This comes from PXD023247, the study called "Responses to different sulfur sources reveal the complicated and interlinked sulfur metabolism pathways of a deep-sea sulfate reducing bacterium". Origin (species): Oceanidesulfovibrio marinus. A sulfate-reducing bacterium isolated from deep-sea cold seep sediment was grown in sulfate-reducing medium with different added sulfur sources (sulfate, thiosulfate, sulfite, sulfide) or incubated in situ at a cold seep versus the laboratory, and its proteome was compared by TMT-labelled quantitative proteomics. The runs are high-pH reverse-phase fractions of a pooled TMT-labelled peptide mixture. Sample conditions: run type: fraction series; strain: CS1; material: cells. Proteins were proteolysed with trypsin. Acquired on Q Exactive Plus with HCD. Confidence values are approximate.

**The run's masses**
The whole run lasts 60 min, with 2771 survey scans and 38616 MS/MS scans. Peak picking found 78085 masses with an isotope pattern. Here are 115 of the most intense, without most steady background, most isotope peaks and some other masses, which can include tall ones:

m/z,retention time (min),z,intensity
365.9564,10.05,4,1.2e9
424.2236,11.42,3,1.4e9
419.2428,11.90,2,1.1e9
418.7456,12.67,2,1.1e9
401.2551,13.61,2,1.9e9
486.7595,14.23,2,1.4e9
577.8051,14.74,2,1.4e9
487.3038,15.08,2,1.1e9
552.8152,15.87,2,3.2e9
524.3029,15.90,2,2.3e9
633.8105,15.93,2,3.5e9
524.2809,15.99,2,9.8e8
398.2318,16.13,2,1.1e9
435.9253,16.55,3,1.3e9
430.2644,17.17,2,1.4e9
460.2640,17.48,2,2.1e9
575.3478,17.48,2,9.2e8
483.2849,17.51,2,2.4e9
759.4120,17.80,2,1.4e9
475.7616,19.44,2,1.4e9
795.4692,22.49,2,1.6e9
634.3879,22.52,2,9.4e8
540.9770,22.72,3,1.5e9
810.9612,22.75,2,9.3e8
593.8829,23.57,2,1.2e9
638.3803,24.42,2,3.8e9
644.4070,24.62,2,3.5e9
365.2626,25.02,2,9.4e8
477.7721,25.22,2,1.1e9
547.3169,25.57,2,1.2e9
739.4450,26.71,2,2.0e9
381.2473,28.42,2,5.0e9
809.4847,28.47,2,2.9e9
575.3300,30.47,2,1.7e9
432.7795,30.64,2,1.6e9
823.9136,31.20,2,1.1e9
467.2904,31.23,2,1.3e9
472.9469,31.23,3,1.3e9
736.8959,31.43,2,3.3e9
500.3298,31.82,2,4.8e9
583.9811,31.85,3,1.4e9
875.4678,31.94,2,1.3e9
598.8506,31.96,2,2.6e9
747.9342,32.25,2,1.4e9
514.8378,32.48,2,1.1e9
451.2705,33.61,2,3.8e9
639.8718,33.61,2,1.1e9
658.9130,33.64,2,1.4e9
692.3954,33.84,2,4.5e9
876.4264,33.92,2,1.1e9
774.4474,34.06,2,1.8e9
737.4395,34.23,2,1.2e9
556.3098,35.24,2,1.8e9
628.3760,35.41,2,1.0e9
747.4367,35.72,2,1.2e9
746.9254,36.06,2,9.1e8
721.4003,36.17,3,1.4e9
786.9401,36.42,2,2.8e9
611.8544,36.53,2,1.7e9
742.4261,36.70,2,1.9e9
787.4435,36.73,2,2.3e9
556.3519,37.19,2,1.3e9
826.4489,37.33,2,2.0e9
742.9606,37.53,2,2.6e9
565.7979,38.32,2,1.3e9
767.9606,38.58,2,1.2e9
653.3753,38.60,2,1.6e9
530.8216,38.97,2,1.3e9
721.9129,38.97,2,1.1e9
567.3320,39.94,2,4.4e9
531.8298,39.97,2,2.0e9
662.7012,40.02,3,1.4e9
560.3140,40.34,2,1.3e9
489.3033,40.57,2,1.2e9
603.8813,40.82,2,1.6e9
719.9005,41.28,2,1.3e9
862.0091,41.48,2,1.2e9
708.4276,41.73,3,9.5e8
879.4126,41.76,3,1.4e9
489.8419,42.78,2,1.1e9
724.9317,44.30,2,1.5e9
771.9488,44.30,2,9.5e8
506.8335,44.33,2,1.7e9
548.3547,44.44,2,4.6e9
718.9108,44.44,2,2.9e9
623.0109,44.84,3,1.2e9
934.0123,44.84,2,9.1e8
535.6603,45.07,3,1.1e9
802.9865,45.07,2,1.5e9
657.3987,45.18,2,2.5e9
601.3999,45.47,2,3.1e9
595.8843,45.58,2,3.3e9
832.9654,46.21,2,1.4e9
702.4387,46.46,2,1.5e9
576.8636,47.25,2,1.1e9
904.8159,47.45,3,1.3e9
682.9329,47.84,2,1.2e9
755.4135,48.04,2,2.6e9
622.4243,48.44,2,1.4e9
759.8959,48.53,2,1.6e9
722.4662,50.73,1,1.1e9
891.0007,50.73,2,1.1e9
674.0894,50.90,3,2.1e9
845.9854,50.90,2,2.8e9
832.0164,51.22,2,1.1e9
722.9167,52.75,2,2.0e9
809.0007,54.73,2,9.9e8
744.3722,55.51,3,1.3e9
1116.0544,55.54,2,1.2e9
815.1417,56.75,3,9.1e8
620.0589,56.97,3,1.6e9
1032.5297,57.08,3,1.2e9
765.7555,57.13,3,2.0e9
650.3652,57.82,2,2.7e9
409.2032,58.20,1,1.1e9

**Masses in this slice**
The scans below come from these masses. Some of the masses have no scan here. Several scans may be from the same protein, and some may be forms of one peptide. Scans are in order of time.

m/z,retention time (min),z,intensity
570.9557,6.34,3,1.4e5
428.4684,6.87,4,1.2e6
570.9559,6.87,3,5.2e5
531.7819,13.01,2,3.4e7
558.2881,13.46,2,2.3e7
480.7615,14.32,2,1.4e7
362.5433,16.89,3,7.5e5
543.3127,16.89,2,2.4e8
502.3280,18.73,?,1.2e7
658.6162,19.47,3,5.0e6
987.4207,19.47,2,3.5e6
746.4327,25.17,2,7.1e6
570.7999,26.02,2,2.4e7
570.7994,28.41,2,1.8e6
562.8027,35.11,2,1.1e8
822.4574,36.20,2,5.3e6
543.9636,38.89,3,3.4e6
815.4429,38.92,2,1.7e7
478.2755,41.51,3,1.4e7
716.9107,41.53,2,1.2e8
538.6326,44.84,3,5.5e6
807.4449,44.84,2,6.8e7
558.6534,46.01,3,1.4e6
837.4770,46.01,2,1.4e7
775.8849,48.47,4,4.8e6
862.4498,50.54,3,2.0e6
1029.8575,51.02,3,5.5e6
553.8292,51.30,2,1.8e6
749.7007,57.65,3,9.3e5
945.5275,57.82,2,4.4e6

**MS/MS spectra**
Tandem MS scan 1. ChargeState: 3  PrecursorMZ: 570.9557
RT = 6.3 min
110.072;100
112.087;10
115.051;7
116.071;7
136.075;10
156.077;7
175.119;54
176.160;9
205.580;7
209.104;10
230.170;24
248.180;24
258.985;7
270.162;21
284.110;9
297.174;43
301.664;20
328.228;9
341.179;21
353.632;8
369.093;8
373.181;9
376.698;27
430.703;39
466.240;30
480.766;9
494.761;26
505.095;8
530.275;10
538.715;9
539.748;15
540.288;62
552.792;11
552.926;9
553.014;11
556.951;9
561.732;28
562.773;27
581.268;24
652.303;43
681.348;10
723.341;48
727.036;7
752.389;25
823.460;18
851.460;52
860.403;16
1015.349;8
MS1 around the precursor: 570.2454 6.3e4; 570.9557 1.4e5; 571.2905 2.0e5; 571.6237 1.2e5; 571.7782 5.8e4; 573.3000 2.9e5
What it could be:
1. (+229.16)-HEQGAVHAADGYAR - firm
From: Acetolactate synthase (ilvB, A0A6P1ZJL3)
Fragment annotation:
110.072 immonium H
175.119 y1
851.460 b6
723.341 y7
652.303 y6
430.703 y8++
466.240 y4
376.698 b5++
494.761 b7++
752.389 b5
230.170 cleaved tag
581.268 y5
341.179 b4++
823.460 a6
860.403 y8
136.075 immonium Y
681.348 b4
530.275 b8++
112.087 immonium R-NH3
209.104 internal HA

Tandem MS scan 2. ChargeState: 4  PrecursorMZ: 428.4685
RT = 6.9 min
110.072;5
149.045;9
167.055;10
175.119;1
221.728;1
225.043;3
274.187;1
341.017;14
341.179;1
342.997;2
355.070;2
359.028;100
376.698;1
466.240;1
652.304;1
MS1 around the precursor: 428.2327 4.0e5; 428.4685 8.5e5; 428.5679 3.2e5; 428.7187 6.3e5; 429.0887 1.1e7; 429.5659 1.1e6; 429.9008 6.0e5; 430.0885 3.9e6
The same neutral mass as scan 1, at another charge. The peaks in common include scan 1's b4++, b5++, y1, y4 and y6.
What it could be:
1. (+229.16)-HEQGAVHAADGYAR - good
From: Acetolactate synthase (ilvB, A0A6P1ZJL3)
Fragment annotation:
110.072 immonium H
175.119 y1
466.240 y4
341.179 b4++
652.304 y6
376.698 b5++

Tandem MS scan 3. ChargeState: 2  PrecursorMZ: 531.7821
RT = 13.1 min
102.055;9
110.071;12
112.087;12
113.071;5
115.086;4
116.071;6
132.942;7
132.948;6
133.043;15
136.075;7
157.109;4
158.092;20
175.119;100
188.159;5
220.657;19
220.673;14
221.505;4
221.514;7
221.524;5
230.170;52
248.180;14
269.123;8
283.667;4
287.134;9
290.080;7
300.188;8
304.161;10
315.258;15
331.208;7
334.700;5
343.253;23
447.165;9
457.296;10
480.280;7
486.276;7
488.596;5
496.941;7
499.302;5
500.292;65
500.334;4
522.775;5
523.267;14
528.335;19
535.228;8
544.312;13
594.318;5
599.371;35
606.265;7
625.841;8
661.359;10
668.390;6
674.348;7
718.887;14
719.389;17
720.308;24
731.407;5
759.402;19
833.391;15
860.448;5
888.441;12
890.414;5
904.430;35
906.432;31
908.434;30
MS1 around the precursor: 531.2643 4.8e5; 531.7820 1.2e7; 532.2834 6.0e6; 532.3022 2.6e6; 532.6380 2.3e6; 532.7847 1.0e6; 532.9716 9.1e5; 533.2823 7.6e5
What it could be:
1. (+229.16)-LNAAC(+57.02)ER - firm
From: MinD/ParA family protein (DQK91_20840, A0A6P1ZDY4)
Fragment annotation:
175.119 y1
230.170 cleaved tag
599.371 b4
720.308 y6
343.253 b1
158.092 y1-NH3
759.402 b5
528.335 b3
133.043 immonium C(cam)
315.258 a1
523.267 prec-NH3++
888.441 b6
112.087 immonium R-NH3
457.296 b2
304.161 y2
287.134 y2-NH3
447.165 y3-NH3
102.055 immonium E
535.228 y4
606.265 y5
860.448 a6
522.775 prec-H2O++
731.407 a5
500.334 a3
157.109 y1-H2O

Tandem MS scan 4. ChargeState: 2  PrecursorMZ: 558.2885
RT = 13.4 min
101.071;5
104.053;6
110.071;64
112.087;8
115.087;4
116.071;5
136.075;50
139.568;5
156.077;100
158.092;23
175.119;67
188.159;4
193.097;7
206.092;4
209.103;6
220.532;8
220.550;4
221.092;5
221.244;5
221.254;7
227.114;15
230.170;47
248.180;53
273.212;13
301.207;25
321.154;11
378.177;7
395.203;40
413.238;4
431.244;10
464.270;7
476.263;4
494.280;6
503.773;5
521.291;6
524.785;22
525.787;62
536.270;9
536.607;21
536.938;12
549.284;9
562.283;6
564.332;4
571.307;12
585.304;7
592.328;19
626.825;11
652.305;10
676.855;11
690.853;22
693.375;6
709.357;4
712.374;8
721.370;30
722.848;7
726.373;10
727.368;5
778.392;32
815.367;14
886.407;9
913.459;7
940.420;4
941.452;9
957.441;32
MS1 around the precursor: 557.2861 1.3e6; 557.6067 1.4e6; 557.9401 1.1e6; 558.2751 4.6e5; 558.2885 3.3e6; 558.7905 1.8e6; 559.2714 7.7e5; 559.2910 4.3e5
What it could be:
1. (+229.16)-AYGAEGYR - firm
From: Acetolactate synthase (ilvB, A0A6P1ZJL3)
Fragment annotation:
175.119 y1
136.075 immonium Y
230.170 cleaved tag
395.203 y3
778.392 b6
721.370 b5
301.207 b1
158.092 y1-NH3
592.328 b4
815.367 y7
273.212 a1
321.154 y2-NH3
652.305 y6
941.452 b7
549.284 prec-H2O++
112.087 immonium R-NH3
464.270 b2
378.177 y3-NH3
913.459 a7
521.291 b3
693.375 a5
564.332 a4

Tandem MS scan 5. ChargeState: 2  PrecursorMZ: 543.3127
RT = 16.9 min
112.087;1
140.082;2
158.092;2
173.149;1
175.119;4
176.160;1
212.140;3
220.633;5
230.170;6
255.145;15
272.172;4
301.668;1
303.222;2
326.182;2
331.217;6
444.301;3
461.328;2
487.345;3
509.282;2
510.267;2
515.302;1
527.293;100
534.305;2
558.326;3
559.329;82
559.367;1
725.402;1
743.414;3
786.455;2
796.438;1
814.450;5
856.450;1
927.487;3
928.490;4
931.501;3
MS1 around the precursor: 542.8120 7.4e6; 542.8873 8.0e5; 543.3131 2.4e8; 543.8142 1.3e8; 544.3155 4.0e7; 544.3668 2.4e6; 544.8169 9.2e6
What it could be:
1. (+229.16)-TIDPSAPR - firm
From: (Fe-S)-binding protein (DQK91_07080, A0A6P1ZIN7)
Fragment annotation:
527.293 y5
559.329 b3
255.145 y2-NH3
230.170 cleaved tag
331.217 b1
814.450 b6
175.119 y1
272.172 y2
444.301 b2
743.414 b5
326.182 y3-NH3
510.267 y5-NH3
509.282 y5-H2O
534.305 prec-H2O++
303.222 a1
786.455 a6
158.092 y1-NH3
796.438 b6-H2O
112.087 immonium R-NH3
725.402 b5-H2O

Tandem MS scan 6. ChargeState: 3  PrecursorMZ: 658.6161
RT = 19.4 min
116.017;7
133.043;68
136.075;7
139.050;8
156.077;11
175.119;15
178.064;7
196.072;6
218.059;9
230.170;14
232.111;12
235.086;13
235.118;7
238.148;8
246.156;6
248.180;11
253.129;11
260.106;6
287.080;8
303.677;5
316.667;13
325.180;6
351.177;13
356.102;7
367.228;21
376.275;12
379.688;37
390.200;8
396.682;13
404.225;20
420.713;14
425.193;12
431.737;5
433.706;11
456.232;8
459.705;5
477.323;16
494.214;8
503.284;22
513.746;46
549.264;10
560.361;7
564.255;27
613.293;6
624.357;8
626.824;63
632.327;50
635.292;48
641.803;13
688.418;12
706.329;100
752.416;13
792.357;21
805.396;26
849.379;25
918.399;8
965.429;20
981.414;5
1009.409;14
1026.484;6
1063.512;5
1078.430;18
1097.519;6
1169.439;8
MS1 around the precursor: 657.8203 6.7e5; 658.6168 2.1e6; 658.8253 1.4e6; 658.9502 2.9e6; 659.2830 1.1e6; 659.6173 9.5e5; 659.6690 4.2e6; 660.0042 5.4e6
What it could be:
1. (+229.16)-C(+57.02)IEC(+57.02)GC(+57.02)C(+57.02)VAAC(+57.02)GTAR - firm
From: Fumarate reductase iron-sulfur subunit (DQK91_19495, A0A6P1ZFC1)
Fragment annotation:
706.329 y7
133.043 immonium C(cam)
632.327 b3
635.292 y6
564.255 y5
805.396 y8
849.379 b5
503.284 b2
792.357 b4
404.225 y4
965.429 y9
175.119 y1
230.170 cleaved tag
1009.409 b6
390.200 b1
1169.439 b7
246.156 y2
981.414 a6

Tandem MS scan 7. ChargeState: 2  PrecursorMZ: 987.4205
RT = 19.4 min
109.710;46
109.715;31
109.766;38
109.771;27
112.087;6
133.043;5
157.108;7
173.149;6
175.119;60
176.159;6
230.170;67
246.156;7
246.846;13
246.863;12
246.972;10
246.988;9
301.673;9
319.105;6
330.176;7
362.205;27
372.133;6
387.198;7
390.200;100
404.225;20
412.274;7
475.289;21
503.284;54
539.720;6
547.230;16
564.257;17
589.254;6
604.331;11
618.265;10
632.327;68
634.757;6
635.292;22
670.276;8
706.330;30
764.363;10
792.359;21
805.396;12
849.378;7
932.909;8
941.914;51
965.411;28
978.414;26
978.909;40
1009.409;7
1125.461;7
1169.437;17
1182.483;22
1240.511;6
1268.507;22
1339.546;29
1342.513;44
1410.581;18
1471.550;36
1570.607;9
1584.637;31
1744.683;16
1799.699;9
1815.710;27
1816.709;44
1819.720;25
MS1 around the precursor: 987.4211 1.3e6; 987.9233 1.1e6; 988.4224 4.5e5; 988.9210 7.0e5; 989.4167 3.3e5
The same neutral mass as scan 6, at another charge and at about the same time. Recurring here: that scan's b7, y1, y2, y4, y5, y6, y7 and y8.
What it could be:
1. (+229.16)-C(+57.02)IEC(+57.02)GC(+57.02)C(+57.02)VAAC(+57.02)GTAR - firm
From: Fumarate reductase iron-sulfur subunit (DQK91_19495, A0A6P1ZFC1)
Fragment annotation:
390.200 b1
632.327 b3
230.170 cleaved tag
175.119 y1
503.284 b2
1342.513 y12
978.909 prec-NH3++
1471.550 y13
1584.637 y14
706.330 y7
1339.546 b9
362.205 a1
978.414 prec-H2O++
1268.507 b8
1182.483 y11
635.292 y6
475.289 a2
792.359 b4
404.225 y4
1410.581 b10
1169.437 b7
564.257 y5
547.230 y5-NH3
805.396 y8
604.331 a3
618.265 y6-NH3
764.363 a4
1570.607 b11
1009.409 b6
157.108 y1-H2O
246.156 y2
1125.461 y10
849.378 b5
330.176 y3-NH3
387.198 y4-NH3
112.087 immonium R-NH3
319.105 internal C(+57.02)GT
1240.511 a8
133.043 immonium C(cam)

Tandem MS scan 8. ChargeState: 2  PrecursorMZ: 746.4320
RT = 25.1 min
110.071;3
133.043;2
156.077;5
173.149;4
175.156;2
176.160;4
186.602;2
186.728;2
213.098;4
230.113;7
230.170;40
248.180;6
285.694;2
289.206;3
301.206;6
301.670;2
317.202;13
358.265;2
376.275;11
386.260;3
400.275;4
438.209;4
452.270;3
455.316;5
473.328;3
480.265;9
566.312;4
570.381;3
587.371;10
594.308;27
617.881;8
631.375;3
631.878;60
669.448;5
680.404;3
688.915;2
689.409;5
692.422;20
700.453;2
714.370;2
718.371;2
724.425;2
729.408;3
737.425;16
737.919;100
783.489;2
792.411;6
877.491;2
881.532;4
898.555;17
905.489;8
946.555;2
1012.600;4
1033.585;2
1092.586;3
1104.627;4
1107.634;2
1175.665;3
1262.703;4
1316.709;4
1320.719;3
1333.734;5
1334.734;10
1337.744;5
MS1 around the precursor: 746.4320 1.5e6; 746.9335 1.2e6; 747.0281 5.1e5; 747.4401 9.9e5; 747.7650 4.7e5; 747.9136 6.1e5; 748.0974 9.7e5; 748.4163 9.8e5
What it could be:
1. (+229.16)-SYNPTIK(+229.16)PN - firm
From: Acetolactate synthase (ilvB, A0A6P1ZJL3)
Fragment annotation:
737.919 prec-NH3++
631.878 b7++
230.170 cleaved tag
594.308 b3
898.555 y6
737.425 prec-H2O++
317.202 b1
587.371 y3
480.265 b2
905.489 b6
230.113 y2
792.411 b5
455.316 internal K(+229.16)P
669.448 internal PTIK(+229.16)
566.312 a3
881.532 y6-NH3
1012.600 y7
452.270 a2
680.404 b8++
1175.665 y8
289.206 a1
700.453 y4
783.489 y5-H2O
877.491 a6

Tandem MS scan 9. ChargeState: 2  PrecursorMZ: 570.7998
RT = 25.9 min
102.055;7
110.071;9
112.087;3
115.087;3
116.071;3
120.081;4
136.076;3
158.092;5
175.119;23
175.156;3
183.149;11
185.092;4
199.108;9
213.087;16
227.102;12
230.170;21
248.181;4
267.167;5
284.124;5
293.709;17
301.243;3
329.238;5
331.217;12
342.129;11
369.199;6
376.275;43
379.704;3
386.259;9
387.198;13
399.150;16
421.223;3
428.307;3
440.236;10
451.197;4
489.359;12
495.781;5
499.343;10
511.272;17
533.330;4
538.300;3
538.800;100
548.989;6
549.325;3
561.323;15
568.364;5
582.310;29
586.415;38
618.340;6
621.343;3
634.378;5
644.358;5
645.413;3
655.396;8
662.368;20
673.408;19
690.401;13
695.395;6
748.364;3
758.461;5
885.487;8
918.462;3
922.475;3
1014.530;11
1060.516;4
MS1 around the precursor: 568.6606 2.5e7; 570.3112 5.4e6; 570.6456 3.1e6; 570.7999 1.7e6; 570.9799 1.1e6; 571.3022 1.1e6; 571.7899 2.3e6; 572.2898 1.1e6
What it could be:
1. (+229.16)-VVFDM(+15.99)ER - good
From: (Fe-S)-binding protein (DQK91_07080, A0A6P1ZIN7)
Fragment annotation:
538.800 prec-CH4SO++
175.119 y1
230.170 cleaved tag
690.401 b4
387.198 y3-CH4SO
102.055 immonium E
329.238 b1
158.092 y1-NH3
451.197 y3
120.081 immonium F
301.243 a1
428.307 b2
112.087 immonium R-NH3
748.364 y6-CH4SO

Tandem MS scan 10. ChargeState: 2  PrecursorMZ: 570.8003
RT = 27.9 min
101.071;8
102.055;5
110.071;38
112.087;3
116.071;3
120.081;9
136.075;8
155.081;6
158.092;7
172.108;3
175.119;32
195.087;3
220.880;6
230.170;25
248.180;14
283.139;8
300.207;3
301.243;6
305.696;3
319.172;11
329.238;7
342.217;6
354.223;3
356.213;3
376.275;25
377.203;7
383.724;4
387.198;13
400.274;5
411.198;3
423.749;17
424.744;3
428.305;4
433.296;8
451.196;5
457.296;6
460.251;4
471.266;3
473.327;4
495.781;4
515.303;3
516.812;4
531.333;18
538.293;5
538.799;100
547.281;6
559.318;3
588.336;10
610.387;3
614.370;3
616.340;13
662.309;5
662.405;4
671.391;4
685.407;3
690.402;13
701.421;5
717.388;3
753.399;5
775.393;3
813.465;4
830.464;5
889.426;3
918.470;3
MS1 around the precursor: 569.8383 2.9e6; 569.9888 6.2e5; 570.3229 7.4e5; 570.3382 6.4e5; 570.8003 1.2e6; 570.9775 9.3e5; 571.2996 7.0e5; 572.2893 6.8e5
Same precursor as scan 9, but 2 min later. Shared peaks include scan 9's b1, b2, b4, y1 and y3.
What it could be:
1. (+229.16)-VVFDM(+15.99)ER - good
From: (Fe-S)-binding protein (DQK91_07080, A0A6P1ZIN7)
Fragment annotation:
538.799 prec-CH4SO++
175.119 y1
230.170 cleaved tag
387.198 y3-CH4SO
690.402 b4
120.081 immonium F
329.238 b1
158.092 y1-NH3
301.243 a1
102.055 immonium E
451.196 y3
428.305 b2
662.405 a4
112.087 immonium R-NH3

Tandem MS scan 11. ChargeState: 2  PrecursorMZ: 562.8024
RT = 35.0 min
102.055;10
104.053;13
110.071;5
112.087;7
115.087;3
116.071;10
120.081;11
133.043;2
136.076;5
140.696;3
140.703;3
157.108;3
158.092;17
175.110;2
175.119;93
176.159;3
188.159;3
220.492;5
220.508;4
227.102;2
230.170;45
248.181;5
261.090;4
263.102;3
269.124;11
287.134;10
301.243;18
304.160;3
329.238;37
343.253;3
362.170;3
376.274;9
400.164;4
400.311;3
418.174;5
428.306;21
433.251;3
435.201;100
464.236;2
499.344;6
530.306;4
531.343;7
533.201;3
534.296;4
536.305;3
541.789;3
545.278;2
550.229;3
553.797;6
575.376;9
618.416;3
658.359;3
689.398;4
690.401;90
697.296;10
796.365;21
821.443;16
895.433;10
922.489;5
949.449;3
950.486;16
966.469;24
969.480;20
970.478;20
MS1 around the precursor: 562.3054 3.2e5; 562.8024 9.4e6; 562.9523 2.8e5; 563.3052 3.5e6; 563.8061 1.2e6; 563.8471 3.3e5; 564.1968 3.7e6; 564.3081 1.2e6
Relative to scan 9, this peptide measures about 15.99 Da lighter. Recurring here: scan 9's b1, b2, b4 and y1. Shifted by that mass: scan 9's y3 to 435.201.
What it could be:
1. (+229.16)-VVFDMER - firm
From: (Fe-S)-binding protein (DQK91_07080, A0A6P1ZIN7)
Fragment annotation:
435.201 y3
175.119 y1
690.401 b4
230.170 cleaved tag
329.238 b1
428.306 b2
796.365 y6
301.243 a1
158.092 y1-NH3
950.486 b6
821.443 b5
104.053 immonium M
120.081 immonium F
102.055 immonium E
697.296 y5
287.134 y2-NH3
575.376 b3
112.087 immonium R-NH3
553.797 prec-H2O++
418.174 y3-NH3
922.489 a6
261.090 internal ME
362.170 internal VFD
400.311 a2
304.160 y2
550.229 y4
533.201 y4-NH3
263.102 internal FD
157.108 y1-H2O

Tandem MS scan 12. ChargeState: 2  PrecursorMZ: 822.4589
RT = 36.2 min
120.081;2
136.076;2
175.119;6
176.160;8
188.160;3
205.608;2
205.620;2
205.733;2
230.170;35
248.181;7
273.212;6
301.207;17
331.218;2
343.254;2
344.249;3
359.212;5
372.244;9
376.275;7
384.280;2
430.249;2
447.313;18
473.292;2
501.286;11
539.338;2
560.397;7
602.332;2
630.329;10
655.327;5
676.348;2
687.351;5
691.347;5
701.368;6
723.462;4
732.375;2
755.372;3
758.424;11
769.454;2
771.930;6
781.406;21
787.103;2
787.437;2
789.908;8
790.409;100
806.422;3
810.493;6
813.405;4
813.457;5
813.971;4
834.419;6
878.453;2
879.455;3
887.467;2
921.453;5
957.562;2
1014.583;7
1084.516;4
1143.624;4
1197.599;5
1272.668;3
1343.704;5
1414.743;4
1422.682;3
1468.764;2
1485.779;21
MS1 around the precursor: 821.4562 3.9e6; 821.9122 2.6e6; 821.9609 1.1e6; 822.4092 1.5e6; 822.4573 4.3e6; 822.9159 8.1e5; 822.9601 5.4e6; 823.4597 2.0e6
What it could be: unassigned

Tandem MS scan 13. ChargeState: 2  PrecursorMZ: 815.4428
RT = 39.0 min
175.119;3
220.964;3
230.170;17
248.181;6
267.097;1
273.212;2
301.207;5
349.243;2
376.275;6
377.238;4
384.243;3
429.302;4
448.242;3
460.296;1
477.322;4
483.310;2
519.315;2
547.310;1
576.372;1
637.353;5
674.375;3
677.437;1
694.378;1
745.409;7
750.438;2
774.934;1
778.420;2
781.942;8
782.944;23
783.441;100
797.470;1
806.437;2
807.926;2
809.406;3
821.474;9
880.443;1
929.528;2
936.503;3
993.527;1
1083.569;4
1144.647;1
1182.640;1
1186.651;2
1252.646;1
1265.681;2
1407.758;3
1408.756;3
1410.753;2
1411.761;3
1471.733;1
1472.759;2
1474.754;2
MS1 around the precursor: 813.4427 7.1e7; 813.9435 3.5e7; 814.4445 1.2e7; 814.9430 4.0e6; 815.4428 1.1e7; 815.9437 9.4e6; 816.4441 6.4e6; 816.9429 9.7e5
What it could be:
1. (+229.16)-AM(+15.99)VFDAIC(+57.02)TK(+229.16) - firm
From: Glycerophosphoryl diester phosphodiesterase (DQK91_15225, A0A6P1ZHH1)
Fragment annotation:
783.441 prec-CH4SO++
230.170 cleaved tag
821.474 y5
745.409 b5-CH4SO
376.275 y1
301.207 b1
637.353 y3
1083.569 y7
477.322 y2
809.406 b5
384.243 b2-CH4SO
936.503 y6
448.242 b2
273.212 a1
483.310 b3-CH4SO
750.438 y4
806.437 prec-H2O++
929.528 b7-CH4SO
1265.681 y9-CH4SO
519.315 a3
547.310 b3
880.443 b6
993.527 b7
694.378 b4
460.296 y2-NH3
1182.640 y8

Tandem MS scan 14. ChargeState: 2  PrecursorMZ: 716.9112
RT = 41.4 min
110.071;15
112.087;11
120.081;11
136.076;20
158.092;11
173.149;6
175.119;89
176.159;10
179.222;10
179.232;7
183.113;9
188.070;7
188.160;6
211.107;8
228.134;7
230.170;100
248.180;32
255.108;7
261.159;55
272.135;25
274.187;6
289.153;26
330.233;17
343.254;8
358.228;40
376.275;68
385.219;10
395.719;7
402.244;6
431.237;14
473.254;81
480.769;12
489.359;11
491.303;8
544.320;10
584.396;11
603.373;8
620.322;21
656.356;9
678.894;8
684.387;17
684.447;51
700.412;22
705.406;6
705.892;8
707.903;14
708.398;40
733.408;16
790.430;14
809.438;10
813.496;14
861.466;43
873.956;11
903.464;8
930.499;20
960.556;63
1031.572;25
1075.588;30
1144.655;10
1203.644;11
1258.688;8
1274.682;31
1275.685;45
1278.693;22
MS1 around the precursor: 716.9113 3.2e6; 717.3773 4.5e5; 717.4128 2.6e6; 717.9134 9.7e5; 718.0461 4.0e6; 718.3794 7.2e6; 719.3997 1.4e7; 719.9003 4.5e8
What it could be:
1. (+229.16)-QDFLGAVALNR - firm
From: Fumarate reductase iron-sulfur subunit (DQK91_19495, A0A6P1ZFC1)
Fragment annotation:
230.170 cleaved tag
175.119 y1
473.254 b2
960.556 y9
261.159 internal FL
861.466 b6
358.228 b1
708.398 prec-NH3++
1075.588 y10
272.135 y2-NH3
1031.572 b8
700.412 y7
620.322 b3
330.233 a1
733.408 b4
790.430 b5
707.903 prec-H2O++
813.496 y8
158.092 y1-NH3
112.087 immonium R-NH3
120.081 immonium F
385.219 y3-NH3
1144.655 b9
1258.688 b10
228.134 internal LN
402.244 y3

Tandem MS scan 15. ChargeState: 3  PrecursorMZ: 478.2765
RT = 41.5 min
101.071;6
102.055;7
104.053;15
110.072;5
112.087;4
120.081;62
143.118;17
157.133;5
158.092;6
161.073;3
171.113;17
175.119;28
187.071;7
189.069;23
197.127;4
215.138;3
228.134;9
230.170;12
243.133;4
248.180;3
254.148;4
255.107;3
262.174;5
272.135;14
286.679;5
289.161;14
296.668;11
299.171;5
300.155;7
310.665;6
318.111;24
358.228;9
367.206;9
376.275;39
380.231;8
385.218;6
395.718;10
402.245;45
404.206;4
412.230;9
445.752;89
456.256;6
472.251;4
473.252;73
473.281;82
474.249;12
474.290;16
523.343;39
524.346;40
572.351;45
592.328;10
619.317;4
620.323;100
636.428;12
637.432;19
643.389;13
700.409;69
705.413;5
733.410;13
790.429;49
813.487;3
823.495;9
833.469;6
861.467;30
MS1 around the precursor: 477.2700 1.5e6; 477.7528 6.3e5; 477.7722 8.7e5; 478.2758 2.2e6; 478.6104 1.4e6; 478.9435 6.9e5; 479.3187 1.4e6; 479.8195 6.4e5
The same neutral mass as scan 14, in a different charge state and at about the same time. Recurring here: scan 14's b3, b4, b5, b6, y1, y3, y7 and y8.
What it could be:
1. (+229.16)-QDFLGAVALNR - firm
From: Fumarate reductase iron-sulfur subunit (DQK91_19495, A0A6P1ZFC1)
Fragment annotation:
620.323 b3
473.281 y4
473.252 b2
700.409 y7
120.081 immonium F
790.429 b5
402.245 y3
572.351 y5
861.467 b6
175.119 y1
143.118 internal LG-CO
171.113 internal LG
289.161 y2
272.135 y2-NH3
733.410 b4
643.389 y6
230.170 cleaved tag
592.328 a3
358.228 b1
228.134 internal LN
833.469 a6
158.092 y1-NH3
385.218 y3-NH3
101.071 immonium Q
456.256 y4-NH3
286.679 y5++
299.171 internal ALN
705.413 a4
112.087 immonium R-NH3
813.487 y8

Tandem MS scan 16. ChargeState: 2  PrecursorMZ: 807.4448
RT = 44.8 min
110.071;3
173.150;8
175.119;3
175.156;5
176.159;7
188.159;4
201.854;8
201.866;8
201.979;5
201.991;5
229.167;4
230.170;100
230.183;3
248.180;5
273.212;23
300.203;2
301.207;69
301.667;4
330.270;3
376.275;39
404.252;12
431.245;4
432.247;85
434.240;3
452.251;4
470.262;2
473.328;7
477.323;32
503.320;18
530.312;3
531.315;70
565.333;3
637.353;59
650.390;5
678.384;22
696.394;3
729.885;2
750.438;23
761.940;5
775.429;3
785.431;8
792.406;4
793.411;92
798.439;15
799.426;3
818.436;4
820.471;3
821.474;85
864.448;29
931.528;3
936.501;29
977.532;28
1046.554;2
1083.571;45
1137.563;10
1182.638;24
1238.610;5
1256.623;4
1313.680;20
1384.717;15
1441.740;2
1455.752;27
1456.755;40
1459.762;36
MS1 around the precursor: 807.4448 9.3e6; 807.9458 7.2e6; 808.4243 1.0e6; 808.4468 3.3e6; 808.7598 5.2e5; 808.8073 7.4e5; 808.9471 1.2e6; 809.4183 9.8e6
Compared with scan 13, this peptide measures about 16.00 Da lighter. Recurring here: scan 13's y1, y2, y3, y4, y5, y6, y7 and y8. Moved by the same mass: scan 13's b2 to 432.247, b3 to 531.315, b4 to 678.384, b5 to 793.411, b6 to 864.448.
What it could be:
1. (+229.16)-AMVFDAIC(+57.02)TK(+229.16) - firm
From: Glycerophosphoryl diester phosphodiesterase (DQK91_15225, A0A6P1ZHH1)
Fragment annotation:
230.170 cleaved tag
793.411 b5
821.474 y5
432.247 b2
531.315 b3
301.207 b1
637.353 y3
1083.571 y7
376.275 y1
477.323 y2
864.448 b6
936.501 y6
977.532 b7
1182.638 y8
750.438 y4
273.212 a1
678.384 b4
1313.680 y9
503.320 a3
798.439 prec-H2O++
404.252 a2
1137.563 b8
1238.610 b9
650.390 a4

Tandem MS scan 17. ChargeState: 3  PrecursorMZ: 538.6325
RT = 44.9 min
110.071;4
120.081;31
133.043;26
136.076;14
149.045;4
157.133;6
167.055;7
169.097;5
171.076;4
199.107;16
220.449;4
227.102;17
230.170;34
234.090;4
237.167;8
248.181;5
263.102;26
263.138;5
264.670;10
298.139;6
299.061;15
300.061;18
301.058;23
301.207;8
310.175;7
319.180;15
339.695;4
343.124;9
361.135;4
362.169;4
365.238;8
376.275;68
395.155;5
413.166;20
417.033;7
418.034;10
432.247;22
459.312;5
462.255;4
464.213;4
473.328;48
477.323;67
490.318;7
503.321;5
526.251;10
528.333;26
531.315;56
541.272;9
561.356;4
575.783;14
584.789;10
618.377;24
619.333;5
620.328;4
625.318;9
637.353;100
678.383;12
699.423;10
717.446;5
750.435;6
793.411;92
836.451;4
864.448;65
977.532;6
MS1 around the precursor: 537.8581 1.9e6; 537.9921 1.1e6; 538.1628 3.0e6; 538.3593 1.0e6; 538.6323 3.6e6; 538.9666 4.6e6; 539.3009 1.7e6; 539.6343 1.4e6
The same neutral mass as scan 16, in a different charge state and at about the same time. The peaks in common include that scan's b4, b5, b6, b7, y1, y2, y3 and y4.
What it could be:
1. (+229.16)-AMVFDAIC(+57.02)TK(+229.16) - firm
From: Glycerophosphoryl diester phosphodiesterase (DQK91_15225, A0A6P1ZHH1)
Fragment annotation:
637.353 y3
793.411 b5
376.275 y1
477.323 y2
864.448 b6
531.315 b3
230.170 cleaved tag
120.081 immonium F
133.043 immonium C(cam)
263.102 internal FD
432.247 b2
319.180 y3++
678.383 b4
301.207 b1
310.175 y3-H2O++
977.532 b7
750.435 y4
503.321 a3
459.312 y2-H2O
620.328 y3-NH3
362.169 internal VFD
836.451 a6

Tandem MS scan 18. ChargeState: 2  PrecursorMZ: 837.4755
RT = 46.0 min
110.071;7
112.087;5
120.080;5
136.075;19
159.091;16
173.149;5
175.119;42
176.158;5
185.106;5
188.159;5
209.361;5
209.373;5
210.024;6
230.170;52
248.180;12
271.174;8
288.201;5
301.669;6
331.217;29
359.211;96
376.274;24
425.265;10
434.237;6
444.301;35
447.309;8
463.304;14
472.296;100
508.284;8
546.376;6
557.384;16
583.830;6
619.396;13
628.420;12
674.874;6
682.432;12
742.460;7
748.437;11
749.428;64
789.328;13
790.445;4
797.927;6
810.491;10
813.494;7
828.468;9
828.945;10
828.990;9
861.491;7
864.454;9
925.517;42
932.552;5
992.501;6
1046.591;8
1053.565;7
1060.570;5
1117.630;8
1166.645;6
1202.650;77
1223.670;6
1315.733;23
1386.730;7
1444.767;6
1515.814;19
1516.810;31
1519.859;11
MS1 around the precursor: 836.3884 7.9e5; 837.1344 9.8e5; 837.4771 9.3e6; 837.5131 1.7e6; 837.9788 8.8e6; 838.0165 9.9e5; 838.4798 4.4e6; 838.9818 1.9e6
What it could be:
1. (+229.16)-ELPLQDQLGYLR - firm
From: Fumarate reductase iron-sulfur subunit (DQK91_19495, A0A6P1ZFC1)
Fragment annotation:
472.296 b2
359.211 b1
1202.650 y10
749.428 y6
230.170 cleaved tag
925.517 b6
175.119 y1
444.301 a2
331.217 a1
1315.733 y11
136.075 immonium Y
682.432 b4
810.491 b5
864.454 y7
828.468 prec-H2O++
271.174 y2-NH3
508.284 y4
1386.730 b10
1053.565 b7
1223.670 b9
434.237 y3-NH3
112.087 immonium R-NH3
288.201 y2

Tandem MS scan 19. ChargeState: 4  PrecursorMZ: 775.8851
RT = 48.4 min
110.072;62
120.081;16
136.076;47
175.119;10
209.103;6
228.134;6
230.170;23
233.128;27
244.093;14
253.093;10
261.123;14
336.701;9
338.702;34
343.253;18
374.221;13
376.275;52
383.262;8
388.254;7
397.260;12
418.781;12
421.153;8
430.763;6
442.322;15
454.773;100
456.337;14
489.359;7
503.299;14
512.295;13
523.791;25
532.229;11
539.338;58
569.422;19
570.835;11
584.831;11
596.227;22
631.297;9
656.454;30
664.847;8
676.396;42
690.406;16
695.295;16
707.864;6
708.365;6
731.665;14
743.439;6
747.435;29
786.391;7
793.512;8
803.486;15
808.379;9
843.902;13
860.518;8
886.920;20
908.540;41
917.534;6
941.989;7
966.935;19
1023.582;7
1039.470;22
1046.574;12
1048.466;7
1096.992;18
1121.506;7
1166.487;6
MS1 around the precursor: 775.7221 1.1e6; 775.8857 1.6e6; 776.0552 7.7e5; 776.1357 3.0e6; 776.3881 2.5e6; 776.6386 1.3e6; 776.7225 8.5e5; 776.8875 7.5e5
What it could be:
1. (+229.16)-IILSHDPYC(+57.02)GGEDFEDYLAHYK(+229.16) - firm
From: Glycerophosphoryl diester phosphodiesterase (DQK91_15225, A0A6P1ZHH1)
Fragment annotation:
454.773 b6++
110.072 immonium H
539.338 y2
376.275 y1
136.076 immonium Y
676.396 y3
908.540 b6
338.702 y3++
656.454 b4
747.435 y4
233.128 internal PY-CO
230.170 cleaved tag
1039.470 b16++
886.920 y13++
569.422 b3
966.935 y14++
343.253 b1
1096.992 y16++
120.081 immonium F
261.123 internal PY
456.337 b2
244.093 internal GGE
731.665 y16+++
503.299 b7++
374.221 y4++
512.295 y6++
843.902 b13++
397.260 b5++
584.831 b8++
253.093 internal HD
664.847 b9++
421.153 internal PYC(+57.02)
793.512 b5
860.518 y5
1048.466 y15++
786.391 b12++
388.254 b5-H2O++
1023.582 y6
708.365 y9++ iso1
209.103 internal AH
430.763 y5++
707.864 y9++

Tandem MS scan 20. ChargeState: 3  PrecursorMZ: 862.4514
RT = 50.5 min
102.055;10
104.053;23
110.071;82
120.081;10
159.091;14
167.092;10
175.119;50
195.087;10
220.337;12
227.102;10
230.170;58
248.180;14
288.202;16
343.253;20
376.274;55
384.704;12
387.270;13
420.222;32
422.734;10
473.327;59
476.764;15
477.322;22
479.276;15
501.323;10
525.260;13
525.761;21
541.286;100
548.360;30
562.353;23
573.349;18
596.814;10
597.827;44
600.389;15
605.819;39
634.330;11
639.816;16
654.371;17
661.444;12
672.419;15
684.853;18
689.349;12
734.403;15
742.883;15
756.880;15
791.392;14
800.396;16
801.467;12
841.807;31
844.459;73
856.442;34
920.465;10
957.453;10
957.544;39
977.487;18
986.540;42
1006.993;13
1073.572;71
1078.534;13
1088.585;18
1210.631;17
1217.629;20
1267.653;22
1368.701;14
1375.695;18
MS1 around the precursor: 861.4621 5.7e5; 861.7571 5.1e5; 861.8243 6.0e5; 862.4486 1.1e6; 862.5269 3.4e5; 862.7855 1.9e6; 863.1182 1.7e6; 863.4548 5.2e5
What it could be:
1. (+229.16)-IGTVEDLMETGHSGQEVWVIR - firm
From: Ribosome maturation factor RimM (rimM, A0ABX6NG59)
Fragment annotation:
110.071 immonium H
844.459 b6
1073.572 y9
473.327 a3
230.170 cleaved tag
175.119 y1
986.540 y8
957.544 b7
605.819 y10++
856.442 prec-H2O+++
104.053 immonium M
1267.653 y11
1217.629 b9
343.253 b1
1375.695 b11
1088.585 b8
573.349 y4
684.853 y12++
1210.631 y10
288.202 y2
800.396 b13++
756.880 b12++
600.389 b4
672.419 y5
1368.701 y12
159.091 immonium W
791.392 b13-H2O++
387.270 y3
1006.993 b17++
801.467 y6
634.330 y11++
167.092 internal GH-CO
957.453 b16++
596.814 y10-H2O++
501.323 b3
195.087 internal GH
102.055 immonium E

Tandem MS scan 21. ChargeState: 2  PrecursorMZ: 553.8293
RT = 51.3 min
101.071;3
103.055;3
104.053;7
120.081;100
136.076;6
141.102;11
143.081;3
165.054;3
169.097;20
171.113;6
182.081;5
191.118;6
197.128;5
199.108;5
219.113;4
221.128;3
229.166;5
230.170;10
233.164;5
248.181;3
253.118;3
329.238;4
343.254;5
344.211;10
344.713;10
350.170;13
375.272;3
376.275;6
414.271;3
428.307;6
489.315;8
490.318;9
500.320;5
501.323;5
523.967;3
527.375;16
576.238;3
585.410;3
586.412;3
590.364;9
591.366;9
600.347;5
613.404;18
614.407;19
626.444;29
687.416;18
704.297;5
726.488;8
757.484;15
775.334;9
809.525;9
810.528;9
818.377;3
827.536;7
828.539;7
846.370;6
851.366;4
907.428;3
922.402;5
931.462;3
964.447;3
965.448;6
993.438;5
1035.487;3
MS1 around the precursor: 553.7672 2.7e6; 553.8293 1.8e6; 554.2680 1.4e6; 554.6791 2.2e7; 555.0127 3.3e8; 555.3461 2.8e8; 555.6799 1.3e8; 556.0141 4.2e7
What it could be: unidentified

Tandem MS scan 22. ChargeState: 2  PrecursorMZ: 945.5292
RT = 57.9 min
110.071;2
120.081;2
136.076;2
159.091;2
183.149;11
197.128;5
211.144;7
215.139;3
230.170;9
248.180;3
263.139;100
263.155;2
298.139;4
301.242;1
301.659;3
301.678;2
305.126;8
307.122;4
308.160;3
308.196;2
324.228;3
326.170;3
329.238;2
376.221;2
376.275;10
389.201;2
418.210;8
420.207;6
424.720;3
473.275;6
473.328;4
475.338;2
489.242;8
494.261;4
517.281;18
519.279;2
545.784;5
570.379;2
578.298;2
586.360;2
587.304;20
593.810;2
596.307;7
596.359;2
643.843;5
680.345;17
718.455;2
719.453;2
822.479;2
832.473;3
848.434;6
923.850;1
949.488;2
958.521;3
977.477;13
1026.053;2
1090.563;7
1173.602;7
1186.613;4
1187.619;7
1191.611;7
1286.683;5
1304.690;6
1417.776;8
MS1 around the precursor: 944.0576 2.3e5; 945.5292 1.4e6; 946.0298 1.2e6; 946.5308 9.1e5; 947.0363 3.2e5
What it could be:
1. (+229.16)-TADYPAEITLLPLPF - firm
From: Fumarate reductase iron-sulfur subunit (DQK91_19495, A0A6P1ZFC1)
Fragment annotation:
263.139 y2
517.281 b3
680.345 b4
977.477 b7
183.149 internal LP-CO
230.170 cleaved tag
1417.776 b11
1191.611 b9
211.144 internal LP
1173.602 b9-H2O
1090.563 b8
1304.690 b10
848.434 b6
473.275 y4
1286.683 b10-H2O
197.128 internal IT-H2O
298.139 internal PAE
215.139 internal IT
324.228 internal LLP
120.081 immonium F
586.360 y5
376.221 y3
308.196 internal PLP
136.076 immonium Y
949.488 a7

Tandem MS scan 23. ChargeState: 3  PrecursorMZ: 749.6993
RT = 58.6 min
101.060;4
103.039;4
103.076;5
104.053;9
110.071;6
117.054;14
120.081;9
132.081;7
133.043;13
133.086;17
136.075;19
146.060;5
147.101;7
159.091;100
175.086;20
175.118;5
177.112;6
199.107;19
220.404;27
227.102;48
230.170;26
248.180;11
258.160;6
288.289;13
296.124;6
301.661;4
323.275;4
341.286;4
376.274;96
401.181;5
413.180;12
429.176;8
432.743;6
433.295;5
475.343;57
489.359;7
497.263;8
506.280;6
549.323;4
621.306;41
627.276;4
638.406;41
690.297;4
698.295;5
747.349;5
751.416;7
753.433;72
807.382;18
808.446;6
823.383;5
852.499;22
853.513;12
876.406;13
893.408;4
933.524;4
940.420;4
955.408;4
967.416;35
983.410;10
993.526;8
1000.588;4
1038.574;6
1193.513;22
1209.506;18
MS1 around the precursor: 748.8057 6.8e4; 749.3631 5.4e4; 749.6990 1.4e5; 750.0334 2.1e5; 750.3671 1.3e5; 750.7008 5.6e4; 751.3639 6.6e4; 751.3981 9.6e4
What it could be: unknown

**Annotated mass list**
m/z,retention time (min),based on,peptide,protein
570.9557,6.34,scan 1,(+229.16)-HEQGAVHAADGYAR,ilvB
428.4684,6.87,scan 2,(+229.16)-HEQGAVHAADGYAR,ilvB
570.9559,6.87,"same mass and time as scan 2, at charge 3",(+229.16)-HEQGAVHAADGYAR,ilvB
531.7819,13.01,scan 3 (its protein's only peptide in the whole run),(+229.16)-LNAAC(+57.02)ER,MinD/ParA family protein (A0A6P1ZDY4) (rests on one peptide)
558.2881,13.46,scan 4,(+229.16)-AYGAEGYR,ilvB
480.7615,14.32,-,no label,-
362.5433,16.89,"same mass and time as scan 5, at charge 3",(+229.16)-TIDPSAPR,(Fe-S)-binding protein (A0A6P1ZIN7)
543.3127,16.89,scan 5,(+229.16)-TIDPSAPR,(Fe-S)-binding protein (A0A6P1ZIN7)
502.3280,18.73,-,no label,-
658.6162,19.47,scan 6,(+229.16)-C(+57.02)IEC(+57.02)GC(+57.02)C(+57.02)VAAC(+57.02)GTAR,Fumarate reductase iron-sulfur subunit (A0A6P1ZFC1)
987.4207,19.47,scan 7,(+229.16)-C(+57.02)IEC(+57.02)GC(+57.02)C(+57.02)VAAC(+57.02)GTAR,Fumarate reductase iron-sulfur subunit (A0A6P1ZFC1)
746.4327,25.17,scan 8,(+229.16)-SYNPTIK(+229.16)PN,ilvB
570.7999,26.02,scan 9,(+229.16)-VVFDM(+15.99)ER,(Fe-S)-binding protein (A0A6P1ZIN7)
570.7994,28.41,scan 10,(+229.16)-VVFDM(+15.99)ER,(Fe-S)-binding protein (A0A6P1ZIN7)
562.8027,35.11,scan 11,(+229.16)-VVFDMER,(Fe-S)-binding protein (A0A6P1ZIN7)
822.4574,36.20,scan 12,no label,-
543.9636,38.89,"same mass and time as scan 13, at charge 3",(+229.16)-AM(+15.99)VFDAIC(+57.02)TK(+229.16),Glycerophosphoryl diester phosphodiesterase (A0A6P1ZHH1)
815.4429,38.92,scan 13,(+229.16)-AM(+15.99)VFDAIC(+57.02)TK(+229.16),Glycerophosphoryl diester phosphodiesterase (A0A6P1ZHH1)
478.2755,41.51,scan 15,(+229.16)-QDFLGAVALNR,Fumarate reductase iron-sulfur subunit (A0A6P1ZFC1)
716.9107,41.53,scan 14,(+229.16)-QDFLGAVALNR,Fumarate reductase iron-sulfur subunit (A0A6P1ZFC1)
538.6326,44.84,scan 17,(+229.16)-AMVFDAIC(+57.02)TK(+229.16),Glycerophosphoryl diester phosphodiesterase (A0A6P1ZHH1)
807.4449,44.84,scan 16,(+229.16)-AMVFDAIC(+57.02)TK(+229.16),Glycerophosphoryl diester phosphodiesterase (A0A6P1ZHH1)
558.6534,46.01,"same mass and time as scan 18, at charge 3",(+229.16)-ELPLQDQLGYLR,Fumarate reductase iron-sulfur subunit (A0A6P1ZFC1)
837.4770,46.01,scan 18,(+229.16)-ELPLQDQLGYLR,Fumarate reductase iron-sulfur subunit (A0A6P1ZFC1)
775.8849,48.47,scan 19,(+229.16)-IILSHDPYC(+57.02)GGEDFEDYLAHYK(+229.16),Glycerophosphoryl diester phosphodiesterase (A0A6P1ZHH1)
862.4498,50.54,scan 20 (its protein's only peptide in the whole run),(+229.16)-IGTVEDLMETGHSGQEVWVIR,rimM (rests on one peptide)
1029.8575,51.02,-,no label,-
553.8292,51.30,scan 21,no label,-
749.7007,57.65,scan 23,no label,-
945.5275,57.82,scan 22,(+229.16)-TADYPAEITLLPLPF,Fumarate reductase iron-sulfur subunit (A0A6P1ZFC1)

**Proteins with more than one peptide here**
- Scans 1, 2, 4 and 8: 3 peptides of Acetolactate synthase (ilvB, A0A6P1ZJL3). These scans cover residues 48-61, 180-188 and 515-522 of its 571 residues.
- Scans 5, 9, 10 and 11: 2 peptides of (Fe-S)-binding protein (DQK91_07080, A0A6P1ZIN7). These scans cover residues 8-15 and 125-131 of its 153 residues.
- Scans 6, 7, 14, 15, 18 and 22: 4 peptides of Fumarate reductase iron-sulfur subunit (DQK91_19495, A0A6P1ZFC1). These scans cover residues 81-95, 150-164, 167-177 and 220-231 of its 250 residues.
- Scans 13, 16, 17 and 19: 2 peptides of Glycerophosphoryl diester phosphodiesterase (DQK91_15225, A0A6P1ZHH1). These scans cover residues 35-56 and 179-188 of its 200 residues.